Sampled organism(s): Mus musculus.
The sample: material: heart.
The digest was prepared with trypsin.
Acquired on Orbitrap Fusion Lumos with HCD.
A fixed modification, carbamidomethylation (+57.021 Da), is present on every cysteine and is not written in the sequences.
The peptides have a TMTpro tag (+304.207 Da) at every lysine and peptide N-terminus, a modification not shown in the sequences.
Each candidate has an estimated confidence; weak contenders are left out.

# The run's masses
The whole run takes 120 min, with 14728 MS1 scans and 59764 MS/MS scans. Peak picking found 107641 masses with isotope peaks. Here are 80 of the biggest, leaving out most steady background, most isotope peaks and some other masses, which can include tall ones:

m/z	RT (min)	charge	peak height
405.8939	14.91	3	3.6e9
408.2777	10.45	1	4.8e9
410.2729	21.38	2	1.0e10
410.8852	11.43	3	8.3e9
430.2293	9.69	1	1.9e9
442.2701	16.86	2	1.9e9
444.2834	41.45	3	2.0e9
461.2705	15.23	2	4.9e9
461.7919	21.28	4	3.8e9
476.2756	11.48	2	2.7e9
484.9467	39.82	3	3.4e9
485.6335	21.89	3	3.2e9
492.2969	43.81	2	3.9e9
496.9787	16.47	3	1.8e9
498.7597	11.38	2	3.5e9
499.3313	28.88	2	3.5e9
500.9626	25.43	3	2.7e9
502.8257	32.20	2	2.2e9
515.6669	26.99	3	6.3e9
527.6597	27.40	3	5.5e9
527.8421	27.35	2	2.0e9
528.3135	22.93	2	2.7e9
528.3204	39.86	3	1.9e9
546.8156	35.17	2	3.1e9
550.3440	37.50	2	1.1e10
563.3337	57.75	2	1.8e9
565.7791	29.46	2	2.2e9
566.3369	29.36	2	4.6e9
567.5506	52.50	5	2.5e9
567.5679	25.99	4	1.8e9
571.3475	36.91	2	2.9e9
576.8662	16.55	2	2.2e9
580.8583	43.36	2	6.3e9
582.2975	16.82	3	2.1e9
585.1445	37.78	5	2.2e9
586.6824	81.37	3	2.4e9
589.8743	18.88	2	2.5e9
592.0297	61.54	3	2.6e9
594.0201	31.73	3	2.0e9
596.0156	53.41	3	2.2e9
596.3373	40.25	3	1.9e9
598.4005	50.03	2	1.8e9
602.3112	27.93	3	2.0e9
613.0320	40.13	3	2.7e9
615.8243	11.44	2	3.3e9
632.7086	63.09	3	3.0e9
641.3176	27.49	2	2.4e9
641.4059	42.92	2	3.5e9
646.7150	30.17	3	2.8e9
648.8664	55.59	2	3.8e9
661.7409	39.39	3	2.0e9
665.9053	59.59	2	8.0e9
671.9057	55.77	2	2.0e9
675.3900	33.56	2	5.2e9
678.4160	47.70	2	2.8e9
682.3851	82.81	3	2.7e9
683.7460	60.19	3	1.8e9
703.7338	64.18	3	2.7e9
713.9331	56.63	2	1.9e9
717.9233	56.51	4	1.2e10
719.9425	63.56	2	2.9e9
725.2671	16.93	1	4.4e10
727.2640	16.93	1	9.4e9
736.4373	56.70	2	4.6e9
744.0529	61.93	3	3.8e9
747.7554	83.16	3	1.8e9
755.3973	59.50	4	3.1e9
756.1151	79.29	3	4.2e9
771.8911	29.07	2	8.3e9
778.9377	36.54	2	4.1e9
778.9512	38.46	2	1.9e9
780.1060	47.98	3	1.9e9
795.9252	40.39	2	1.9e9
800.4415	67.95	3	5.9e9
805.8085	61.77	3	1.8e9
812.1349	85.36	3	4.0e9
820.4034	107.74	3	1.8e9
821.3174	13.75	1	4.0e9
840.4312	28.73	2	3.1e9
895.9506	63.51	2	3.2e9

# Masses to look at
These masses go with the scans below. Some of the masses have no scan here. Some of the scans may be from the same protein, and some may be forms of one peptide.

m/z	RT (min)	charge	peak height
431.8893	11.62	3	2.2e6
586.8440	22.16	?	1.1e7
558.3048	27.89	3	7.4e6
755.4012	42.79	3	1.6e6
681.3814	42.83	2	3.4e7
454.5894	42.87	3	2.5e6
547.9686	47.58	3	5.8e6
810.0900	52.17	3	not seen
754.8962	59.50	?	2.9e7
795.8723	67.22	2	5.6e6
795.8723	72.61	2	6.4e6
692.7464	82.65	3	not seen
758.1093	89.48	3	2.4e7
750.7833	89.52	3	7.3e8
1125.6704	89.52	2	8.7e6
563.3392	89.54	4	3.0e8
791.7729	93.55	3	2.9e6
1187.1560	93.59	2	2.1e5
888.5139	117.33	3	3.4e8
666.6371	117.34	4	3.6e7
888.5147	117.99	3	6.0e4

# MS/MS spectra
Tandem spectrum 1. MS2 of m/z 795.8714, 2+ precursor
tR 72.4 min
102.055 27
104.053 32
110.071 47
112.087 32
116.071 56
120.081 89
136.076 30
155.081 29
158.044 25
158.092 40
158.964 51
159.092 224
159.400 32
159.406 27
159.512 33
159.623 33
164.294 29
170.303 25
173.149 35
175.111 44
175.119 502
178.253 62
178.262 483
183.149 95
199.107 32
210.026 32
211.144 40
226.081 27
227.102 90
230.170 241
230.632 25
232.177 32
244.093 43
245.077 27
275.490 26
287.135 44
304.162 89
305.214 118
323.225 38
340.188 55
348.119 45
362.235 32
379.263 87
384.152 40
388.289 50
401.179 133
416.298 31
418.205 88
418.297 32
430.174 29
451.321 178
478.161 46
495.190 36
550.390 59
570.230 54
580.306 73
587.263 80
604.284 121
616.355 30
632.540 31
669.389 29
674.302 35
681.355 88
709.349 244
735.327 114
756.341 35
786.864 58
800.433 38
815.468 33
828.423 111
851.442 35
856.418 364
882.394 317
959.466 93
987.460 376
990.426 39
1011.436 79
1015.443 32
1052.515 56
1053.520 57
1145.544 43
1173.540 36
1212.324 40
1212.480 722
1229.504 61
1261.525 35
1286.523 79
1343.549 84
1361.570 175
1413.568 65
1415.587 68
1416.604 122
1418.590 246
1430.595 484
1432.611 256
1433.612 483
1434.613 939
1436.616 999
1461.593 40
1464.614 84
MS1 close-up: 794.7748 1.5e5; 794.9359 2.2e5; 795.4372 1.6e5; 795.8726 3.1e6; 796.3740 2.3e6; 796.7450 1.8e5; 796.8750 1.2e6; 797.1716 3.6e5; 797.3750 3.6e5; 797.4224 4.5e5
Shortlist:
1. GW(diox)EFMWNER, probability 90%
Source protein: Creatine kinase S-type, mitochondrial (Ckmt2, Q6P8J7) (or a close relative)
Fragment matches: {"imm E": 102.055, "imm M": 104.053, "imm R-NH3": 112.087, "imm F": 120.081, "y1-NH3": 158.092, "imm W": 159.092, "y1": 175.119, "y2-NH3": 287.135, "y2": 304.162, "tag ion": 305.214, "b1": 362.235, "y3-NH3": 401.179, "y3": 418.205, "int(WNE)": 430.174, "int(W(diox)EF)": 495.190, "b2": 580.306, "y4-NH3": 587.263, "y4": 604.284, "a3": 681.355, "b3": 709.349, "y5": 735.327, "p-H2O 2+": 786.864, "a4": 828.423, "b4": 856.418, "y6": 882.394, "a5": 959.466, "b5": 987.460, "y7": 1011.436, "a6": 1145.544, "b6": 1173.540, "y8-NH3": 1212.480, "y8": 1229.504}

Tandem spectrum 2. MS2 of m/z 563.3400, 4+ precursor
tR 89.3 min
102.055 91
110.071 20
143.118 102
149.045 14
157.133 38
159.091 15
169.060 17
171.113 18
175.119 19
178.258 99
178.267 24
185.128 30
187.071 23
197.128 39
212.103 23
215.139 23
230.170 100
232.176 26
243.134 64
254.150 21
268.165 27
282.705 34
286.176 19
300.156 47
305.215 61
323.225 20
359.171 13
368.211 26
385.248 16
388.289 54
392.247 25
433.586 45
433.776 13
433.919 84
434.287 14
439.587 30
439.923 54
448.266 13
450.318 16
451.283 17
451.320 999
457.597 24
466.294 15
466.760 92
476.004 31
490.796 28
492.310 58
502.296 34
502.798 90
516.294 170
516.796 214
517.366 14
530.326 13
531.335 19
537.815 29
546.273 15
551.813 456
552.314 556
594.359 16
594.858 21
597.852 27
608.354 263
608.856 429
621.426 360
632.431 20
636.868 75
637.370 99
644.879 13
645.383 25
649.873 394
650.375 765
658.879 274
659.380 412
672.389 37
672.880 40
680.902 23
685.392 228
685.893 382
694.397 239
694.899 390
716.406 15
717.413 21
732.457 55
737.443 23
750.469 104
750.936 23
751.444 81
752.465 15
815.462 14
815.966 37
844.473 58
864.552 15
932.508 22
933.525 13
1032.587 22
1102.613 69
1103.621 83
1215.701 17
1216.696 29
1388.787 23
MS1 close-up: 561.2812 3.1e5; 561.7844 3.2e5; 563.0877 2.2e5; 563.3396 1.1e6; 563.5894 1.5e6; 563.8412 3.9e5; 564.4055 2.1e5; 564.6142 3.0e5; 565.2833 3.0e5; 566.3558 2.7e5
Shortlist:
1. REVENVAITALEGLK, probability 99%
Source protein: Creatine kinase S-type, mitochondrial (Ckmt2, Q6P8J7)
Fragment matches: {"imm E": 102.055, "int(VA-CO)": 143.118, "int(AI-CO)": 157.133, "int(EG-H2O)": 169.060, "int(VA)": 171.113, "int(AI)": 185.128, "int(EG)": 187.071, "int(IT-H2O)": 197.128, "int(IT)": 215.139, "int(LE)": 243.134, "int(AIT-H2O)": 268.165, "y2 2+": 282.705, "int(AIT)": 286.176, "int(LEG)": 300.156, "tag ion": 305.215, "int(VAIT)": 385.248, "y1": 451.320, "b5 2+": 466.760, "b6 2+": 516.294, "b6 2+ M+1": 516.796, "b7 2+": 551.813, "b7 2+ M+1": 552.314, "b8 2+": 608.354, "y3": 621.426, "b9-H2O 2+": 649.873, "b9 2+": 658.879, "b9 2+ M+1": 659.380, "b10-H2O 2+": 685.392, "b10 2+": 694.397, "b10 2+ M+1": 694.899, "y4-H2O": 732.457, "y4": 750.469, "b11 2+": 750.936, "b12 2+": 815.462, "b5": 932.508, "b7": 1102.613, "b7 M+1": 1103.621, "b8": 1215.701}

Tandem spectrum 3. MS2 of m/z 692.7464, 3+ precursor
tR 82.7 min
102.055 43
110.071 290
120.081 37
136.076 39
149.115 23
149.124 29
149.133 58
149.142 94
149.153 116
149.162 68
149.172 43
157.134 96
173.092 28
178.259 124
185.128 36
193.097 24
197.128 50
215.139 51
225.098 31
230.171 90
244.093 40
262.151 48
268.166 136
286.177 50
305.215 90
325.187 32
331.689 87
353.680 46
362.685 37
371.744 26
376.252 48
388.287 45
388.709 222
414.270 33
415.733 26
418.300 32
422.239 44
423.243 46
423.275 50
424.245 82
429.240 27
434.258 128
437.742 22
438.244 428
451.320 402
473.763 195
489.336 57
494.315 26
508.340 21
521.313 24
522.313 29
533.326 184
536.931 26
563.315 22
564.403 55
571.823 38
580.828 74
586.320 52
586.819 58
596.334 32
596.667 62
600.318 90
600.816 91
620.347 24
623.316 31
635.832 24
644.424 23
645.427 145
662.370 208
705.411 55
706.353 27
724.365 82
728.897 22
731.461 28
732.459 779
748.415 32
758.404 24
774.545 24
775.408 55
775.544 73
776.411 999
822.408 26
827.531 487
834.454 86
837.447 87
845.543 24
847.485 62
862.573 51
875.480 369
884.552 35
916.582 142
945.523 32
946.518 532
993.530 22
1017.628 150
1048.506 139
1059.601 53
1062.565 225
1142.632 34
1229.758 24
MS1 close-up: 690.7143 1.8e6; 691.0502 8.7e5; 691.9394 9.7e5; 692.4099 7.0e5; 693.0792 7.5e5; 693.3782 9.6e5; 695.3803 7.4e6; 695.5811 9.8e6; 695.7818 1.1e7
Shortlist:
1. EVENVAITALE(-h2o)GLK, probability 90%
Source protein: Creatine kinase S-type, mitochondrial (Ckmt2, Q6P8J7)
Fragment matches: {"imm E": 102.055, "int(AI-CO)": 157.134, "int(TA)": 173.092, "int(AI)": 185.128, "int(IT-H2O)": 197.128, "int(IT)": 215.139, "int(EN)": 244.093, "int(AIT-H2O)": 268.166, "int(AIT)": 286.177, "tag ion": 305.215, "y5-H2O 2+": 414.270, "y5 2+": 423.275, "b1": 434.258, "y1": 451.320, "b2": 533.326, "y2": 564.403, "b3": 662.370, "y4": 732.459, "a4": 748.415, "b4-H2O": 758.404, "b4": 776.411, "y5-H2O": 827.531, "y5": 845.543, "a5": 847.485, "b5": 875.480, "y6": 916.582, "b6": 946.518, "y7": 1017.628, "b7": 1059.601, "b8-H2O": 1142.632}

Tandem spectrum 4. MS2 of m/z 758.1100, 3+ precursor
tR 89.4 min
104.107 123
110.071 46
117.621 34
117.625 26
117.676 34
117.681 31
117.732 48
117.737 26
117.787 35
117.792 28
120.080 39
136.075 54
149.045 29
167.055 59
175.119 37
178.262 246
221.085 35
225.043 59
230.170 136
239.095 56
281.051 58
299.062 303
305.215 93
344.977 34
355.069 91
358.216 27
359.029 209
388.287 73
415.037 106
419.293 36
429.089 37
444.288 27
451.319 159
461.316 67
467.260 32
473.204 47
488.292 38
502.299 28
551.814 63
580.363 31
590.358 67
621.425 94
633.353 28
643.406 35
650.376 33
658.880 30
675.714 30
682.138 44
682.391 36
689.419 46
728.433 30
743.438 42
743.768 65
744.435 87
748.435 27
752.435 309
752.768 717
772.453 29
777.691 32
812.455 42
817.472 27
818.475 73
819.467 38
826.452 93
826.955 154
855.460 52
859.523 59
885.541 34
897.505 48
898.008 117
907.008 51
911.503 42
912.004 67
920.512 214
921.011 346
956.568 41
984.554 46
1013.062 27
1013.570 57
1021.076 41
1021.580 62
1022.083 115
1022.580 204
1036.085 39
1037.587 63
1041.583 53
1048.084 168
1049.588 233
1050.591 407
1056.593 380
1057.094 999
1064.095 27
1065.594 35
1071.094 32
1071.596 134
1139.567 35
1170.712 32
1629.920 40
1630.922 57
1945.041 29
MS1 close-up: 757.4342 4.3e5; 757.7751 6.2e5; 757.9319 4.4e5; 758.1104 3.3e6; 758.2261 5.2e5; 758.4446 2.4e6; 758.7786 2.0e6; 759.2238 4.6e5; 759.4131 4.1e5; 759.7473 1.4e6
Compared with scan 2, the neutral mass is about 21.98 Da heavier. The peaks in common include scan 2's b7 2+, b9 2+, y1 and y3. Moved by the same mass, divided by the ion's charge: that scan's b12 2+ to 826.452, y4 to 772.453.
Shortlist:
1. REVENVAITALEGLK with a sodium ion in place of a proton (+21.982 Da) (unlocalised), probability 75%
Source protein: Creatine kinase S-type, mitochondrial (Ckmt2, Q6P8J7), if the peptide is right
Fragment matches: {"tag ion": 305.215, "y1": 451.319, "b1": 461.316, "b7 2+": 551.814, "b2": 590.358, "y3": 621.425, "b9 2+": 658.880, "b3": 689.419, "p-NH3 3+": 752.435, "p-NH3 3+ M+1": 752.768, "y4": 772.453, "b4": 818.475, "b12 2+": 826.452, "b12 2+ M+1": 826.955, "y5": 885.541, "y14-H2O 2+": 897.505, "b14 2+": 911.503, "b14 2+ M+1": 912.004, "y6": 956.568, "b6-H2O": 1013.570, "y8": 1170.712}

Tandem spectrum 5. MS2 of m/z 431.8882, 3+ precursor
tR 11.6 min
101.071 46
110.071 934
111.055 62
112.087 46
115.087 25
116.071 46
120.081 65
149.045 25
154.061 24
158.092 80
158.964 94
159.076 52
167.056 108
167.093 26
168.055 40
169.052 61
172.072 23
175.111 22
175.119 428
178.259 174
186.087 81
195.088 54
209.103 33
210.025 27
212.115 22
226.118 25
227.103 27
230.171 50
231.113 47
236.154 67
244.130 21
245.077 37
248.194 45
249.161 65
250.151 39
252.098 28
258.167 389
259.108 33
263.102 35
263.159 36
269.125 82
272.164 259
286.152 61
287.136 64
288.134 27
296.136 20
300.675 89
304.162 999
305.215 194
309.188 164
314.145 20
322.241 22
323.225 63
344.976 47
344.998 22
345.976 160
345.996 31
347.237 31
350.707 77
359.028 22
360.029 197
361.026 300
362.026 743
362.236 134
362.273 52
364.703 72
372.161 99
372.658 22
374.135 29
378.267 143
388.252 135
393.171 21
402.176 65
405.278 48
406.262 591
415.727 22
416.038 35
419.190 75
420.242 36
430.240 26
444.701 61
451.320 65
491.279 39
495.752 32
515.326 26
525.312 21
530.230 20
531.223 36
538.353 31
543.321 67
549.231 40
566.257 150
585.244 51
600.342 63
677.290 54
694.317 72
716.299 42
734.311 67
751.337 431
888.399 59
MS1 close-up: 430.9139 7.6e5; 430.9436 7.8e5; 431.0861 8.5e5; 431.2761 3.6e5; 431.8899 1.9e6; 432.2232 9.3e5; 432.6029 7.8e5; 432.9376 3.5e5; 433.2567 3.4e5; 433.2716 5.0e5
Shortlist:
1. THGQFDER, probability 99%
Source protein: Creatine kinase S-type, mitochondrial (Ckmt2, Q6P8J7)
Fragment matches: {"imm Q": 101.071, "imm H": 110.071, "imm R-NH3": 112.087, "imm F": 120.081, "y1-NH3": 158.092, "int(HG-CO)": 167.093, "y1": 175.119, "int(GQ)": 186.087, "int(HG)": 195.088, "int(DE)": 245.077, "int(FD)": 263.102, "b2-H2O 2+": 263.159, "b2 2+": 272.164, "y2-H2O": 286.152, "y2-NH3": 287.136, "b3 2+": 300.675, "y2": 304.162, "tag ion": 305.215, "b4 2+": 364.703, "a1": 378.267, "b1": 406.262, "y3": 419.190, "y7 2+": 444.701, "b6 2+": 495.752, "a2": 515.326, "b2-H2O": 525.312, "b2": 543.321, "y4-NH3": 549.231, "y4": 566.257, "b3": 600.342, "y5-NH3": 677.290, "y5": 694.317, "y6-NH3": 734.311, "y6": 751.337, "y7": 888.399}

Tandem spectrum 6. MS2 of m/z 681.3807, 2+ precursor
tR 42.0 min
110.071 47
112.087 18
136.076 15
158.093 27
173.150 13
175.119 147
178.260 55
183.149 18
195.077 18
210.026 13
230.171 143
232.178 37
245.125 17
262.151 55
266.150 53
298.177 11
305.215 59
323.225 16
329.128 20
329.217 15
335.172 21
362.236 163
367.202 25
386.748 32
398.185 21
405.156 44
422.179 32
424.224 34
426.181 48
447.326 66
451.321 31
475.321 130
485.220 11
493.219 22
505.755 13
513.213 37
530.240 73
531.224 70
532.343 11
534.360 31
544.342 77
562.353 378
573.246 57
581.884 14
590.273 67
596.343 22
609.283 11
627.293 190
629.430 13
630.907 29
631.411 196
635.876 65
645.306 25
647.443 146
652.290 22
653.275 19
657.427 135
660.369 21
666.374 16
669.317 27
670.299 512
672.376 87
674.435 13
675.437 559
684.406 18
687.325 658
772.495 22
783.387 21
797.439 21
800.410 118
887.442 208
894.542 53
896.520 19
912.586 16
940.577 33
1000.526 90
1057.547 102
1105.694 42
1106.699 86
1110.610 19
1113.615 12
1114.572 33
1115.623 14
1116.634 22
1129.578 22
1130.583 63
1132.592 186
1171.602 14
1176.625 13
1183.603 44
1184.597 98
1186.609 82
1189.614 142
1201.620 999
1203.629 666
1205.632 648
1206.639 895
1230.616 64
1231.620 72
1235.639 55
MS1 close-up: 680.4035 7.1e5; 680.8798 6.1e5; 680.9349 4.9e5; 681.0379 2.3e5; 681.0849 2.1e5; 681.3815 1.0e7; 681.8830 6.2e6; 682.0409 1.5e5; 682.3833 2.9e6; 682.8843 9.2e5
Shortlist:
1. GLSLPPACSR, probability 99%
Source protein: Creatine kinase S-type, mitochondrial (Ckmt2, Q6P8J7)
Fragment matches: {"imm R-NH3": 112.087, "y1-NH3": 158.093, "y1": 175.119, "y2-NH3": 245.125, "y2": 262.151, "int(PPA)": 266.150, "int(SLP)": 298.177, "tag ion": 305.215, "int(PAC)": 329.128, "b1": 362.236, "y3-NH3": 405.156, "y3": 422.179, "int(PPAC)": 426.181, "a2": 447.326, "b2": 475.321, "y4": 493.219, "int(PPACS)": 513.213, "a3": 534.360, "b3-H2O": 544.342, "b3": 562.353, "y5-NH3": 573.246, "y5": 590.273, "a4": 647.443, "b4-H2O": 657.427, "y6-H2O": 669.317, "y6-NH3": 670.299, "p-H2O 2+": 672.376, "b4": 675.437, "y6": 687.325, "b5": 772.495, "y7-NH3": 783.387, "y7": 800.410, "y8": 887.442, "a7": 912.586, "b7": 940.577, "y9": 1000.526}

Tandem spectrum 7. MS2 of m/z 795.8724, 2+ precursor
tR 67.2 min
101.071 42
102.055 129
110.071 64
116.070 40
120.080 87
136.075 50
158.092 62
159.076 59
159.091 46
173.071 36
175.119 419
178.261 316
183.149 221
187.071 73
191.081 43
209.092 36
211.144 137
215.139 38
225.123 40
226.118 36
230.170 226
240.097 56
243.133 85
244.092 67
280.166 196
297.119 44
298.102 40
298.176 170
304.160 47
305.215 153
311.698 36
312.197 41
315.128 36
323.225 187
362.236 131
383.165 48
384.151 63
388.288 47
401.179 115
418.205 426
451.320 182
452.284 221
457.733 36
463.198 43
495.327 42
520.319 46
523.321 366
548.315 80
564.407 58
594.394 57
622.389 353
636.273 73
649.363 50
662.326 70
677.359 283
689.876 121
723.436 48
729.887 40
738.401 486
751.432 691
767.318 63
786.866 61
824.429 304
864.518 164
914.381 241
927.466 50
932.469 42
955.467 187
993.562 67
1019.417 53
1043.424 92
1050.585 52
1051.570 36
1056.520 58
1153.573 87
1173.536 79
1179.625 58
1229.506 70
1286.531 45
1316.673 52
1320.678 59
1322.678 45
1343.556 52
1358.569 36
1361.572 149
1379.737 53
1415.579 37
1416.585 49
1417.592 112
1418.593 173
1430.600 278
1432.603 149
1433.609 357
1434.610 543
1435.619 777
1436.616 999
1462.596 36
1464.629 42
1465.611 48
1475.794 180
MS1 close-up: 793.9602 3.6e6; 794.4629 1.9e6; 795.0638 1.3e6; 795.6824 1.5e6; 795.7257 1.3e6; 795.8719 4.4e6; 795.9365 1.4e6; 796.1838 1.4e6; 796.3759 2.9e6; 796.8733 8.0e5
The same precursor as scan 1, but 5 min earlier. A modification may sit on another residue here, which would move the fragments between the two sites. Recurring here: that scan's b1, b6, y1, y2, y3 and y8.
Shortlist:
1. GWEFMW(diox)NER, probability 90%
Source protein: Creatine kinase S-type, mitochondrial (Ckmt2, Q6P8J7) (or a close relative)
Fragment matches: {"imm E": 102.055, "imm F": 120.080, "y1-NH3": 158.092, "imm W": 159.091, "y1": 175.119, "y2": 304.160, "tag ion": 305.215, "b1": 362.236, "y3-NH3": 401.179, "y3": 418.205, "int(WEF)": 463.198, "a2": 520.319, "b2": 548.315, "y4": 636.273, "a3": 649.363, "b3": 677.359, "y5": 767.318, "p-H2O 2+": 786.866, "b4": 824.429, "y6": 914.381, "a5": 927.466, "b5": 955.467, "y7": 1043.424, "b6": 1173.536, "y8": 1229.506}

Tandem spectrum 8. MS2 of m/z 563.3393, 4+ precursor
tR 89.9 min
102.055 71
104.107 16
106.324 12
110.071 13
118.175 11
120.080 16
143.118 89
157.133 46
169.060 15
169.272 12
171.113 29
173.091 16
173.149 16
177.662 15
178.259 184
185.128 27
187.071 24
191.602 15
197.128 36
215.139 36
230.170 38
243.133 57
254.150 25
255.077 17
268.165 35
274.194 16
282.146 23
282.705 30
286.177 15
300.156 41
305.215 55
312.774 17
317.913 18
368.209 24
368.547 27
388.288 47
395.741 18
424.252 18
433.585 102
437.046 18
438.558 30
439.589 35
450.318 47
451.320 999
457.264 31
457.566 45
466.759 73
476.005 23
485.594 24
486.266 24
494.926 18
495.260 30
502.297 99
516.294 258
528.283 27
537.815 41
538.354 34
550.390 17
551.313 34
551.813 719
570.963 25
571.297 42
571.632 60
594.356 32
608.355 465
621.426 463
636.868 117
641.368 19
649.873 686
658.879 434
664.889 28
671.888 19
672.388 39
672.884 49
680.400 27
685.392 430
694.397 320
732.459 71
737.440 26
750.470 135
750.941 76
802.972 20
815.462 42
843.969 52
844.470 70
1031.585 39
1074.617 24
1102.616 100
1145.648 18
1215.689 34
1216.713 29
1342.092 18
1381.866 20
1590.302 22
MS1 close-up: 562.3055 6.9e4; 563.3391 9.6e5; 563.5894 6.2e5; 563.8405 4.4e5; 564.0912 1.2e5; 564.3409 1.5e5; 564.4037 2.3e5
Same precursor as scan 2. Shared peaks include scan 2's b9 2+, b10 2+, b11 2+, b12 2+, y1, y2 2+, y3 and y4.
Shortlist:
1. REVENVAITALEGLK, probability 99%
Source protein: Creatine kinase S-type, mitochondrial (Ckmt2, Q6P8J7)
Fragment matches: {"imm E": 102.055, "int(VA-CO)": 143.118, "int(AI-CO)": 157.133, "int(EG-H2O)": 169.060, "int(VA)": 171.113, "int(TA)": 173.091, "int(AI)": 185.128, "int(EG)": 187.071, "int(IT-H2O)": 197.128, "int(IT)": 215.139, "int(LE)": 243.133, "int(AIT-H2O)": 268.165, "y2-NH3 2+": 274.194, "int(LEG-H2O)": 282.146, "y2 2+": 282.705, "int(AIT)": 286.177, "int(LEG)": 300.156, "tag ion": 305.215, "y1": 451.320, "b5 2+": 466.759, "b6 2+": 516.294, "b7 2+": 551.813, "b8 2+": 608.355, "y3": 621.426, "b9-H2O 2+": 649.873, "b9 2+": 658.879, "b10-H2O 2+": 685.392, "b10 2+": 694.397, "y4-H2O": 732.459, "y4": 750.470, "b11 2+": 750.941, "b12 2+": 815.462, "b13 2+": 843.969, "b13 2+ M+1": 844.470, "b6": 1031.585, "a7": 1074.617, "b7": 1102.616}

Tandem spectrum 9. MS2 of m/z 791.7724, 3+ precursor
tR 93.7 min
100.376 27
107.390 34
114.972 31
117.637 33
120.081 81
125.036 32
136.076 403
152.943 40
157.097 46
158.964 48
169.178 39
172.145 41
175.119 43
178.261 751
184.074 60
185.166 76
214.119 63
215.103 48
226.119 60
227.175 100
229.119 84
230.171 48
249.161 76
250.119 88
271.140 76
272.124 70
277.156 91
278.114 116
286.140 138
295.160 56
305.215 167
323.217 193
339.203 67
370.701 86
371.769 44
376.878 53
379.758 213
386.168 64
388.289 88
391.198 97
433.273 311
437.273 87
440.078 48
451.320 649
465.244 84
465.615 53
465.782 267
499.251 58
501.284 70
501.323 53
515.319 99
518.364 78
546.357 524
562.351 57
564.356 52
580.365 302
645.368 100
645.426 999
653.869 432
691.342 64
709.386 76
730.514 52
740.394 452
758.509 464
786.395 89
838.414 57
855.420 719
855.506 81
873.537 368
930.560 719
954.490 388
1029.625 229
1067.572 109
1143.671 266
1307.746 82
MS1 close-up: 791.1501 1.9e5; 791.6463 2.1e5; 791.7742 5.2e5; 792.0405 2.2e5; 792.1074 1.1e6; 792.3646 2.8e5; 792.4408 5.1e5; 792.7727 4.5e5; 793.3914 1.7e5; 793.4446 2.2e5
Shortlist:
1. QIVIDGVNYLVDCEK, probability 99%
Source protein: Creatine kinase S-type, mitochondrial (Ckmt2, Q6P8J7)
Fragment matches: {"imm Y": 136.076, "int(GV)": 157.097, "int(VN)": 214.119, "int(VD)": 215.103, "int(ID)": 229.119, "int(YL-CO)": 249.161, "int(NY-CO)": 250.119, "int(GVN)": 271.140, "int(DGV)": 272.124, "int(YL)": 277.156, "int(NY)": 278.114, "int(IDG)": 286.140, "tag ion": 305.215, "y3 2+": 370.701, "int(DGVN)": 386.168, "int(NYL)": 391.198, "b1": 433.273, "y1": 451.320, "a2": 518.364, "b2": 546.357, "y2-H2O": 562.351, "y2": 580.365, "b3": 645.426, "a4": 730.514, "y3": 740.394, "b4": 758.509, "y4": 855.420, "b5": 873.537, "b6": 930.560, "y5": 954.490, "b7": 1029.625, "y6": 1067.572, "b8": 1143.671}

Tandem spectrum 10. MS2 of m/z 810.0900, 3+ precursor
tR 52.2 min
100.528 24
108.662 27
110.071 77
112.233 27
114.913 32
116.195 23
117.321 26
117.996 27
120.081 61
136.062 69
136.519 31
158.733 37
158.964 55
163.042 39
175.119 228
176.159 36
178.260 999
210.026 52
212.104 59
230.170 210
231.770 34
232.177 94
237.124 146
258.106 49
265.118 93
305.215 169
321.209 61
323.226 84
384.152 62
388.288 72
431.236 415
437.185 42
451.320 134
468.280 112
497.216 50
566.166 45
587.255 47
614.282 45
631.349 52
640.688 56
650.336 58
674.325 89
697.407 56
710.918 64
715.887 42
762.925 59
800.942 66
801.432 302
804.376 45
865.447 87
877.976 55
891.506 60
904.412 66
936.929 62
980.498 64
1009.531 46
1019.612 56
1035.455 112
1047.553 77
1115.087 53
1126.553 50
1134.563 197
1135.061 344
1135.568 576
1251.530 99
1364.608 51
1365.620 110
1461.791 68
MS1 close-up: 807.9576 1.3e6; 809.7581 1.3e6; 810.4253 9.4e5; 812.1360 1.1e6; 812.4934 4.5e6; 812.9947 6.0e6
Shortlist:
1. YYKLSEMTEQDQQR isolated at M+1, probability 99%
Source protein: Creatine kinase S-type, mitochondrial (Ckmt2, Q6P8J7)
Fragment matches: {"y1": 175.119, "y4-NH3 2+": 265.118, "tag ion": 305.215, "y3": 431.236, "b1": 468.280, "b2": 631.349, "y5": 674.325, "y7": 904.412, "y13 2+": 980.498, "y8": 1035.455, "y10": 1251.530, "y11": 1364.608, "y11 M+1": 1365.620}

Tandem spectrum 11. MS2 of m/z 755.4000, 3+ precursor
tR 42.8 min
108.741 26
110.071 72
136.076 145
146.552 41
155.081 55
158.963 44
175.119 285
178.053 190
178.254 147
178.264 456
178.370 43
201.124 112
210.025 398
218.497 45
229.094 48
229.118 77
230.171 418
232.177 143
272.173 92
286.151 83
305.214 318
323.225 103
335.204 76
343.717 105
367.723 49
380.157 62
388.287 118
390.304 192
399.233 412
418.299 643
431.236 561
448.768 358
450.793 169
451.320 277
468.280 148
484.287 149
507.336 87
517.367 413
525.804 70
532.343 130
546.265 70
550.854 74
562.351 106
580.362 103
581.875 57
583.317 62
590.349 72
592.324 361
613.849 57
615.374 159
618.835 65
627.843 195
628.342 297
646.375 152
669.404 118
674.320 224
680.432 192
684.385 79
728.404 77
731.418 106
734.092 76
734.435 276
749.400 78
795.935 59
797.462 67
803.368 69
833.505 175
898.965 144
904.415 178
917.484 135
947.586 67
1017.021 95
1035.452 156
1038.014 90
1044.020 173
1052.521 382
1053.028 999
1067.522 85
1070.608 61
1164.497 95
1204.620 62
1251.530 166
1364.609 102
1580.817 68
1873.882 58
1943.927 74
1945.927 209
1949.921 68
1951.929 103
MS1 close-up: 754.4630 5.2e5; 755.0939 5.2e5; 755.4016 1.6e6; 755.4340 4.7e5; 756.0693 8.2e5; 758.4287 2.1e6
Shortlist:
1. YKLSEMTEQDQQR, probability 99%
Source protein: Creatine kinase S-type, mitochondrial (Ckmt2, Q6P8J7)
Fragment matches: {"imm Y": 136.076, "y1": 175.119, "y2-NH3": 286.151, "tag ion": 305.214, "y3": 431.236, "b2 2+": 450.793, "b1": 468.280, "b3 2+": 507.336, "y4": 546.265, "b4 2+": 550.854, "b5 2+": 615.374, "y5": 674.320, "b7 2+": 731.418, "p-H2O 3+": 749.400, "b8 2+": 795.935, "y6": 803.368, "y12 2+": 898.965, "y7": 904.415, "b10 2+": 917.484, "y8": 1035.452, "y9": 1164.497, "y10": 1251.530, "y11": 1364.609}

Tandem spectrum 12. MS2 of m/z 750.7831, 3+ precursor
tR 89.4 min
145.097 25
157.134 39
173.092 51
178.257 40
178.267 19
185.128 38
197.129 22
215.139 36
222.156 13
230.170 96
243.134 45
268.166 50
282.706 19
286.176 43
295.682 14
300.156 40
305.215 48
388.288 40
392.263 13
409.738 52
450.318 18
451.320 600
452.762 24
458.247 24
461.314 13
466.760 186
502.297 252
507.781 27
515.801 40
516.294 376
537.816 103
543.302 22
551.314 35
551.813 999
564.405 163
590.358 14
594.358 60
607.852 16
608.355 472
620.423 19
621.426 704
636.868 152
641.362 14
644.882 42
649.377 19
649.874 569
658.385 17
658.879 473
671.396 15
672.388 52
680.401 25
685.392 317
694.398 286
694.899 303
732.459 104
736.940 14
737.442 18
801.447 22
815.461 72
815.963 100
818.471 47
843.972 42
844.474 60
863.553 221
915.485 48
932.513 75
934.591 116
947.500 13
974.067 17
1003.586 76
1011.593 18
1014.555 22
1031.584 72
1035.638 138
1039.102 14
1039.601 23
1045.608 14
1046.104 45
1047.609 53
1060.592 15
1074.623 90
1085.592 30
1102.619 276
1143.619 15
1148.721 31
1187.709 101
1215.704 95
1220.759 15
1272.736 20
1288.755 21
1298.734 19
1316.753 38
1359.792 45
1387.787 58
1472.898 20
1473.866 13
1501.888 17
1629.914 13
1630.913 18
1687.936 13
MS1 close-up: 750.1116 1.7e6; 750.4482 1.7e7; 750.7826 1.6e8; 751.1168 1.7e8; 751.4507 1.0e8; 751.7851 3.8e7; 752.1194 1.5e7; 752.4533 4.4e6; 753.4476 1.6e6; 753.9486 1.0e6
The same neutral mass as scan 8, in a different charge state and at about the same time. The peaks in common include scan 8's b8 2+, b9 2+, b10 2+, b12 2+, b13 2+, y1, y2 2+ and y3.
Shortlist:
1. REVENVAITALEGLK, probability 99%
Source protein: Creatine kinase S-type, mitochondrial (Ckmt2, Q6P8J7)
Fragment matches: {"int(TA-CO)": 145.097, "int(AI-CO)": 157.134, "int(TA)": 173.092, "int(AI)": 185.128, "int(IT-H2O)": 197.129, "int(IT)": 215.139, "int(LE)": 243.134, "int(AIT-H2O)": 268.166, "y2 2+": 282.706, "int(AIT)": 286.176, "b2 2+": 295.682, "int(LEG)": 300.156, "tag ion": 305.215, "b4 2+": 409.738, "y1": 451.320, "b5-NH3 2+": 458.247, "b1": 461.314, "b5 2+": 466.760, "b6-NH3 2+": 507.781, "b6 2+": 516.294, "b7-NH3 2+": 543.302, "b7 2+": 551.813, "y2": 564.405, "b2": 590.358, "b8 2+": 608.355, "y3": 621.426, "b9-H2O 2+": 649.874, "b9 2+": 658.879, "b10-H2O 2+": 685.392, "b10 2+": 694.398, "b10 2+ M+1": 694.899, "y4-H2O": 732.459, "b4-NH3": 801.447, "b12 2+": 815.461, "b12 2+ M+1": 815.963, "b4": 818.471, "b13 2+": 843.972, "b13 2+ M+1": 844.474, "y5": 863.553, "b5-NH3": 915.485, "b5": 932.513, "y6": 934.591, "a6": 1003.586, "b6-NH3": 1014.555, "b6": 1031.584, "y7": 1035.638, "a7": 1074.623, "b7-NH3": 1085.592, "b7": 1102.619, "y8": 1148.721, "a8": 1187.709, "b8": 1215.704, "a9": 1288.755, "b9-H2O": 1298.734, "b9": 1316.753, "a10": 1359.792, "b10": 1387.787, "b12": 1629.914, "b12 M+1": 1630.913}

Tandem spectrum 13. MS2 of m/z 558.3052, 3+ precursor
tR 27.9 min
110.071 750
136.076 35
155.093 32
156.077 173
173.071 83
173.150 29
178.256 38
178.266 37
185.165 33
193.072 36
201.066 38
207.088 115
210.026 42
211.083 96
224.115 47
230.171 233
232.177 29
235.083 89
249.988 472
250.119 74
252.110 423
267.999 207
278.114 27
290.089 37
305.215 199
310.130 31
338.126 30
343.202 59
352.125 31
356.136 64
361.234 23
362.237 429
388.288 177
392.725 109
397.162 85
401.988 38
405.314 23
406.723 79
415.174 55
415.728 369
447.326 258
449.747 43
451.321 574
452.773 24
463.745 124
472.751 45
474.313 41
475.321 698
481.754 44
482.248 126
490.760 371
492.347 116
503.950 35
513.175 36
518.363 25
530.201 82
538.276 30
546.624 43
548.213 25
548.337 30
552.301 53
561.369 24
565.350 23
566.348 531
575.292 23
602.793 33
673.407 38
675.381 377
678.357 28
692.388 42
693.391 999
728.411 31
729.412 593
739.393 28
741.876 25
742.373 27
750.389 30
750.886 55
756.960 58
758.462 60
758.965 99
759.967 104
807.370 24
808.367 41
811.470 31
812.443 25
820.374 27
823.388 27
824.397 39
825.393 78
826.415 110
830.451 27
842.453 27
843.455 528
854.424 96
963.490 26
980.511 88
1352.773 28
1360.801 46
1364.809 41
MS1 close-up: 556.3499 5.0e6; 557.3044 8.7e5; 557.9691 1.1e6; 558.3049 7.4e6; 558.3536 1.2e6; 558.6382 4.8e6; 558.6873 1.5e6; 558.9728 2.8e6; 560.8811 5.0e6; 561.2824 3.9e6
Shortlist:
1. GIW(diox)HNYDK, probability 90%
Source protein: Creatine kinase S-type, mitochondrial (Ckmt2, Q6P8J7)
Fragment matches: {"imm H": 110.071, "imm Y": 136.076, "int(HN-CO)": 224.115, "int(NY-CO)": 250.119, "int(HN)": 252.110, "int(NY)": 278.114, "tag ion": 305.215, "int(W(diox)H)": 356.136, "b1": 362.237, "b4-H2O 2+": 406.723, "int(HNY)": 415.174, "b4 2+": 415.728, "a2": 447.326, "y1": 451.321, "b5-H2O 2+": 463.745, "b5 2+": 472.751, "b2": 475.321, "y5-H2O 2+": 481.754, "y5-NH3 2+": 482.248, "y5 2+": 490.760, "int(HNYD)": 530.201, "y2-H2O": 548.337, "p-H2O 3+": 552.301, "y2": 566.348, "b7-H2O 2+": 602.793, "b3-H2O": 675.381, "b3": 693.391, "y3": 729.412, "b4-H2O": 812.443, "b4": 830.451, "y4": 843.455, "y5-NH3": 963.490, "y5": 980.511}

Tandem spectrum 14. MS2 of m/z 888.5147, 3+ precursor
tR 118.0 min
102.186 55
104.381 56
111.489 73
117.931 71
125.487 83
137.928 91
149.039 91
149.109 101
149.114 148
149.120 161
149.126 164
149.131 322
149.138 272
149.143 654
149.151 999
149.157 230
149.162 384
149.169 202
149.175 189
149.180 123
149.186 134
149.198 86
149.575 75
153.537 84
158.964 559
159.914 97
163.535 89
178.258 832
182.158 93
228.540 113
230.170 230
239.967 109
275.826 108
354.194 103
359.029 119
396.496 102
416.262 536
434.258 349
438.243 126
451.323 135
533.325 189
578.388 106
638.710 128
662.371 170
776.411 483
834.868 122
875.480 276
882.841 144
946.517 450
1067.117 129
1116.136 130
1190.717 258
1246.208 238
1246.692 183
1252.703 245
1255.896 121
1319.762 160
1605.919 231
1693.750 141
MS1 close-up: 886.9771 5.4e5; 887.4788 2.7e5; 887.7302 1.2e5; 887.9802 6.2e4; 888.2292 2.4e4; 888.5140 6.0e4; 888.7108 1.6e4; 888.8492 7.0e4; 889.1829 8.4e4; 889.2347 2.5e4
Against scan 3, this peptide measures about 587.30 Da heavier. The peaks in common include that scan's b1, b2, b3, b4, b5 and b6. Moved by the same mass: that scan's y4 to 1319.762 (y10 here).
Shortlist:
1. EVENVAITALEGLKGDLAGR, probability 99%
Source protein: Creatine kinase S-type, mitochondrial (Ckmt2, Q6P8J7)
Fragment matches: {"y4": 416.262, "b1": 434.258, "b2": 533.325, "b3": 662.371, "b4": 776.411, "b5": 875.480, "p-NH3 3+": 882.841, "b6": 946.517, "b15 2+": 1067.117, "b16-NH3 2+": 1116.136, "y9": 1190.717, "y10": 1319.762}

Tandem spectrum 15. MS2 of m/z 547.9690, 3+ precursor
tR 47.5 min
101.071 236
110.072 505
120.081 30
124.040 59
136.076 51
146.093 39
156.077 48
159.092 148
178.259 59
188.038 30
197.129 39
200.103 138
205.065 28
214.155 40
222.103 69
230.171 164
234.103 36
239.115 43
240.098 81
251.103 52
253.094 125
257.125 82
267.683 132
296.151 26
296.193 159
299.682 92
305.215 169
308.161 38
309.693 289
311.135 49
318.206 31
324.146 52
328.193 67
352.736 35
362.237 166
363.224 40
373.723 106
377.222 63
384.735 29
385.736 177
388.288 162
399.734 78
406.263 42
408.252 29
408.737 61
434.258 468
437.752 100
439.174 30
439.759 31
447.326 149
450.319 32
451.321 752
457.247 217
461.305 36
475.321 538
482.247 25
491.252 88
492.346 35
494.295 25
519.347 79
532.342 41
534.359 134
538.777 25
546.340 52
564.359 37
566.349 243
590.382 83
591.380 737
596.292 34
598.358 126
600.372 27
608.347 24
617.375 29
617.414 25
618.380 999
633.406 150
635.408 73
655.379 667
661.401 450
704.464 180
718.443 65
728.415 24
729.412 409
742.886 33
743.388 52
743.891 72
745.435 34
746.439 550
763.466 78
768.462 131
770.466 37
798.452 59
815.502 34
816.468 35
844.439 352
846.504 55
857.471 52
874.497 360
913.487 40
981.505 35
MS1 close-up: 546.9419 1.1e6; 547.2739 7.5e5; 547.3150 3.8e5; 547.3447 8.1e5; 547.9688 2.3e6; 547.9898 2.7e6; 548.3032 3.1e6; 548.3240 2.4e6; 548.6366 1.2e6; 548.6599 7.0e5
Against scan 13, this peptide measures about 31.01 Da lighter. Shared peaks include scan 13's b1, b2, y1, y2 and y3. Moved by the same mass, divided by the ion's charge: that scan's b5 2+ to 457.247.
Shortlist:
1. GIWHN(deam)YDK, probability 99%
Source protein: Creatine kinase S-type, mitochondrial (Ckmt2, Q6P8J7)
Fragment matches: {"imm H": 110.072, "imm Y": 136.076, "imm W": 159.092, "tag ion": 305.215, "b1": 362.237, "b4 2+": 399.734, "int(WHN(deam))": 439.174, "a2": 447.326, "y1": 451.321, "b5 2+": 457.247, "b2": 475.321, "y5-H2O 2+": 482.247, "y5 2+": 491.252, "b6 2+": 538.777, "y2": 566.349, "b7 2+": 596.292, "a3": 633.406, "b3": 661.401, "y3": 729.412, "a4": 770.466, "b4": 798.452, "y4": 844.439, "b5": 913.487, "y5": 981.505}

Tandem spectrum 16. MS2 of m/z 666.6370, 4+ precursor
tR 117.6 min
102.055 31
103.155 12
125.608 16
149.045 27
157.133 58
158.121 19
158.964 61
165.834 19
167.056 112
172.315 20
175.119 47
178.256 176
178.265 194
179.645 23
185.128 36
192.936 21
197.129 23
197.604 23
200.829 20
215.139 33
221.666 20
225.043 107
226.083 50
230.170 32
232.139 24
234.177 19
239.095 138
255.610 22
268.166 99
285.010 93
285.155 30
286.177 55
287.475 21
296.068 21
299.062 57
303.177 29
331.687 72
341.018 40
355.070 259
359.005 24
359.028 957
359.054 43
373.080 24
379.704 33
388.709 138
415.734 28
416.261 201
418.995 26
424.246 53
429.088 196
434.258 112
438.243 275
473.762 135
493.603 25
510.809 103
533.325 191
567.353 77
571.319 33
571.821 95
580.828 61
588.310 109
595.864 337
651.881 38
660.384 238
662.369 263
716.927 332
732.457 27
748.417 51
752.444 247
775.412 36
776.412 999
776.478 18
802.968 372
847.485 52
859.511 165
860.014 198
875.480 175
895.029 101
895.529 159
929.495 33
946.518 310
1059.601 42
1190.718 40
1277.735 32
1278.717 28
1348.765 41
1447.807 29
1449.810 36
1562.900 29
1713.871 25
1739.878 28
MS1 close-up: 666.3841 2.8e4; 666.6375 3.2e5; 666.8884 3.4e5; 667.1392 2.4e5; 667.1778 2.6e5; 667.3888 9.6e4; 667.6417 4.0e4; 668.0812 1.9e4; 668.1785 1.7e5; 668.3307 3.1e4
The same neutral mass as scan 14, in a different charge state and at about the same time. The peaks in common include that scan's b1, b2, b3, b4, b5, b6, y4 and y9.
Shortlist:
1. EVENVAITALEGLKGDLAGR, probability 99%
Source protein: Creatine kinase S-type, mitochondrial (Ckmt2, Q6P8J7)
Fragment matches: {"imm E": 102.055, "int(AI-CO)": 157.133, "y1": 175.119, "int(AI)": 185.128, "int(IT-H2O)": 197.129, "int(IT)": 215.139, "y2": 232.139, "int(AIT-H2O)": 268.166, "int(NVA)": 285.155, "int(AIT)": 286.177, "y3": 303.177, "y4": 416.261, "b1": 434.258, "y7 2+": 510.809, "b2": 533.325, "y8 2+": 567.353, "y6": 588.310, "y9 2+": 595.864, "y10 2+": 660.384, "b3": 662.369, "y11 2+": 716.927, "int(EGLK)": 732.457, "a4": 748.417, "y12 2+": 752.444, "b4": 776.412, "y13 2+": 802.968, "a5": 847.485, "y14 2+": 859.511, "y14 2+ M+1": 860.014, "b5": 875.480, "y15 2+": 895.029, "y15 2+ M+1": 895.529, "b6-NH3": 929.495, "b6": 946.518, "b7": 1059.601, "y9": 1190.718}

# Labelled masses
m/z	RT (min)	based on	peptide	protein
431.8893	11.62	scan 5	THGQFDER	Ckmt2
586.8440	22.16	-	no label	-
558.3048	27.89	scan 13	GIW(diox)HNYDK	Ckmt2
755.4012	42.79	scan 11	YKLSEMTEQDQQR	Ckmt2
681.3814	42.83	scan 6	GLSLPPACSR	Ckmt2
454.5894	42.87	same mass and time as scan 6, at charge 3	GLSLPPACSR	Ckmt2
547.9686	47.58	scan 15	GIWHN(deam)YDK	Ckmt2
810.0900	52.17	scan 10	YYKLSEMTEQDQQR isolated at M+1	Ckmt2
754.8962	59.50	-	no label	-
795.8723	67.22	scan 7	GWEFMW(diox)NER	Ckmt2 (or a close relative)
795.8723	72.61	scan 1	GW(diox)EFMWNER	Ckmt2 (or a close relative)
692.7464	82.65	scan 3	EVENVAITALE(-h2o)GLK	Ckmt2
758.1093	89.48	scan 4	REVENVAITALEGLK with a sodium ion in place of a proton (+21.982 Da) (unlocalised) (uncertain)	Ckmt2, if the peptide is right
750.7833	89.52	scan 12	REVENVAITALEGLK	Ckmt2
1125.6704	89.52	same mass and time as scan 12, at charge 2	REVENVAITALEGLK	Ckmt2
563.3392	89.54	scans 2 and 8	REVENVAITALEGLK	Ckmt2
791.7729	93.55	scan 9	QIVIDGVNYLVDCEK	Ckmt2
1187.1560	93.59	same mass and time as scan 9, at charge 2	QIVIDGVNYLVDCEK	Ckmt2
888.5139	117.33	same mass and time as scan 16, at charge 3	EVENVAITALEGLKGDLAGR	Ckmt2
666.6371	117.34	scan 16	EVENVAITALEGLKGDLAGR	Ckmt2
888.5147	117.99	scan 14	EVENVAITALEGLKGDLAGR	Ckmt2

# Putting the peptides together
- Scans 1, 2, 3, 5, 6, 7, 8, 9, 10, 11, 12, 13, 14, 15 and 16: 10 peptides of Creatine kinase S-type, mitochondrial (Ckmt2, Q6P8J7). These scans cover residues 151-158, 173-182, 186-220, 250-257, 302-310 and 385-399 of its 419 residues. 1 of the peptides could also come from a close relative. Scan 4 may belong here too.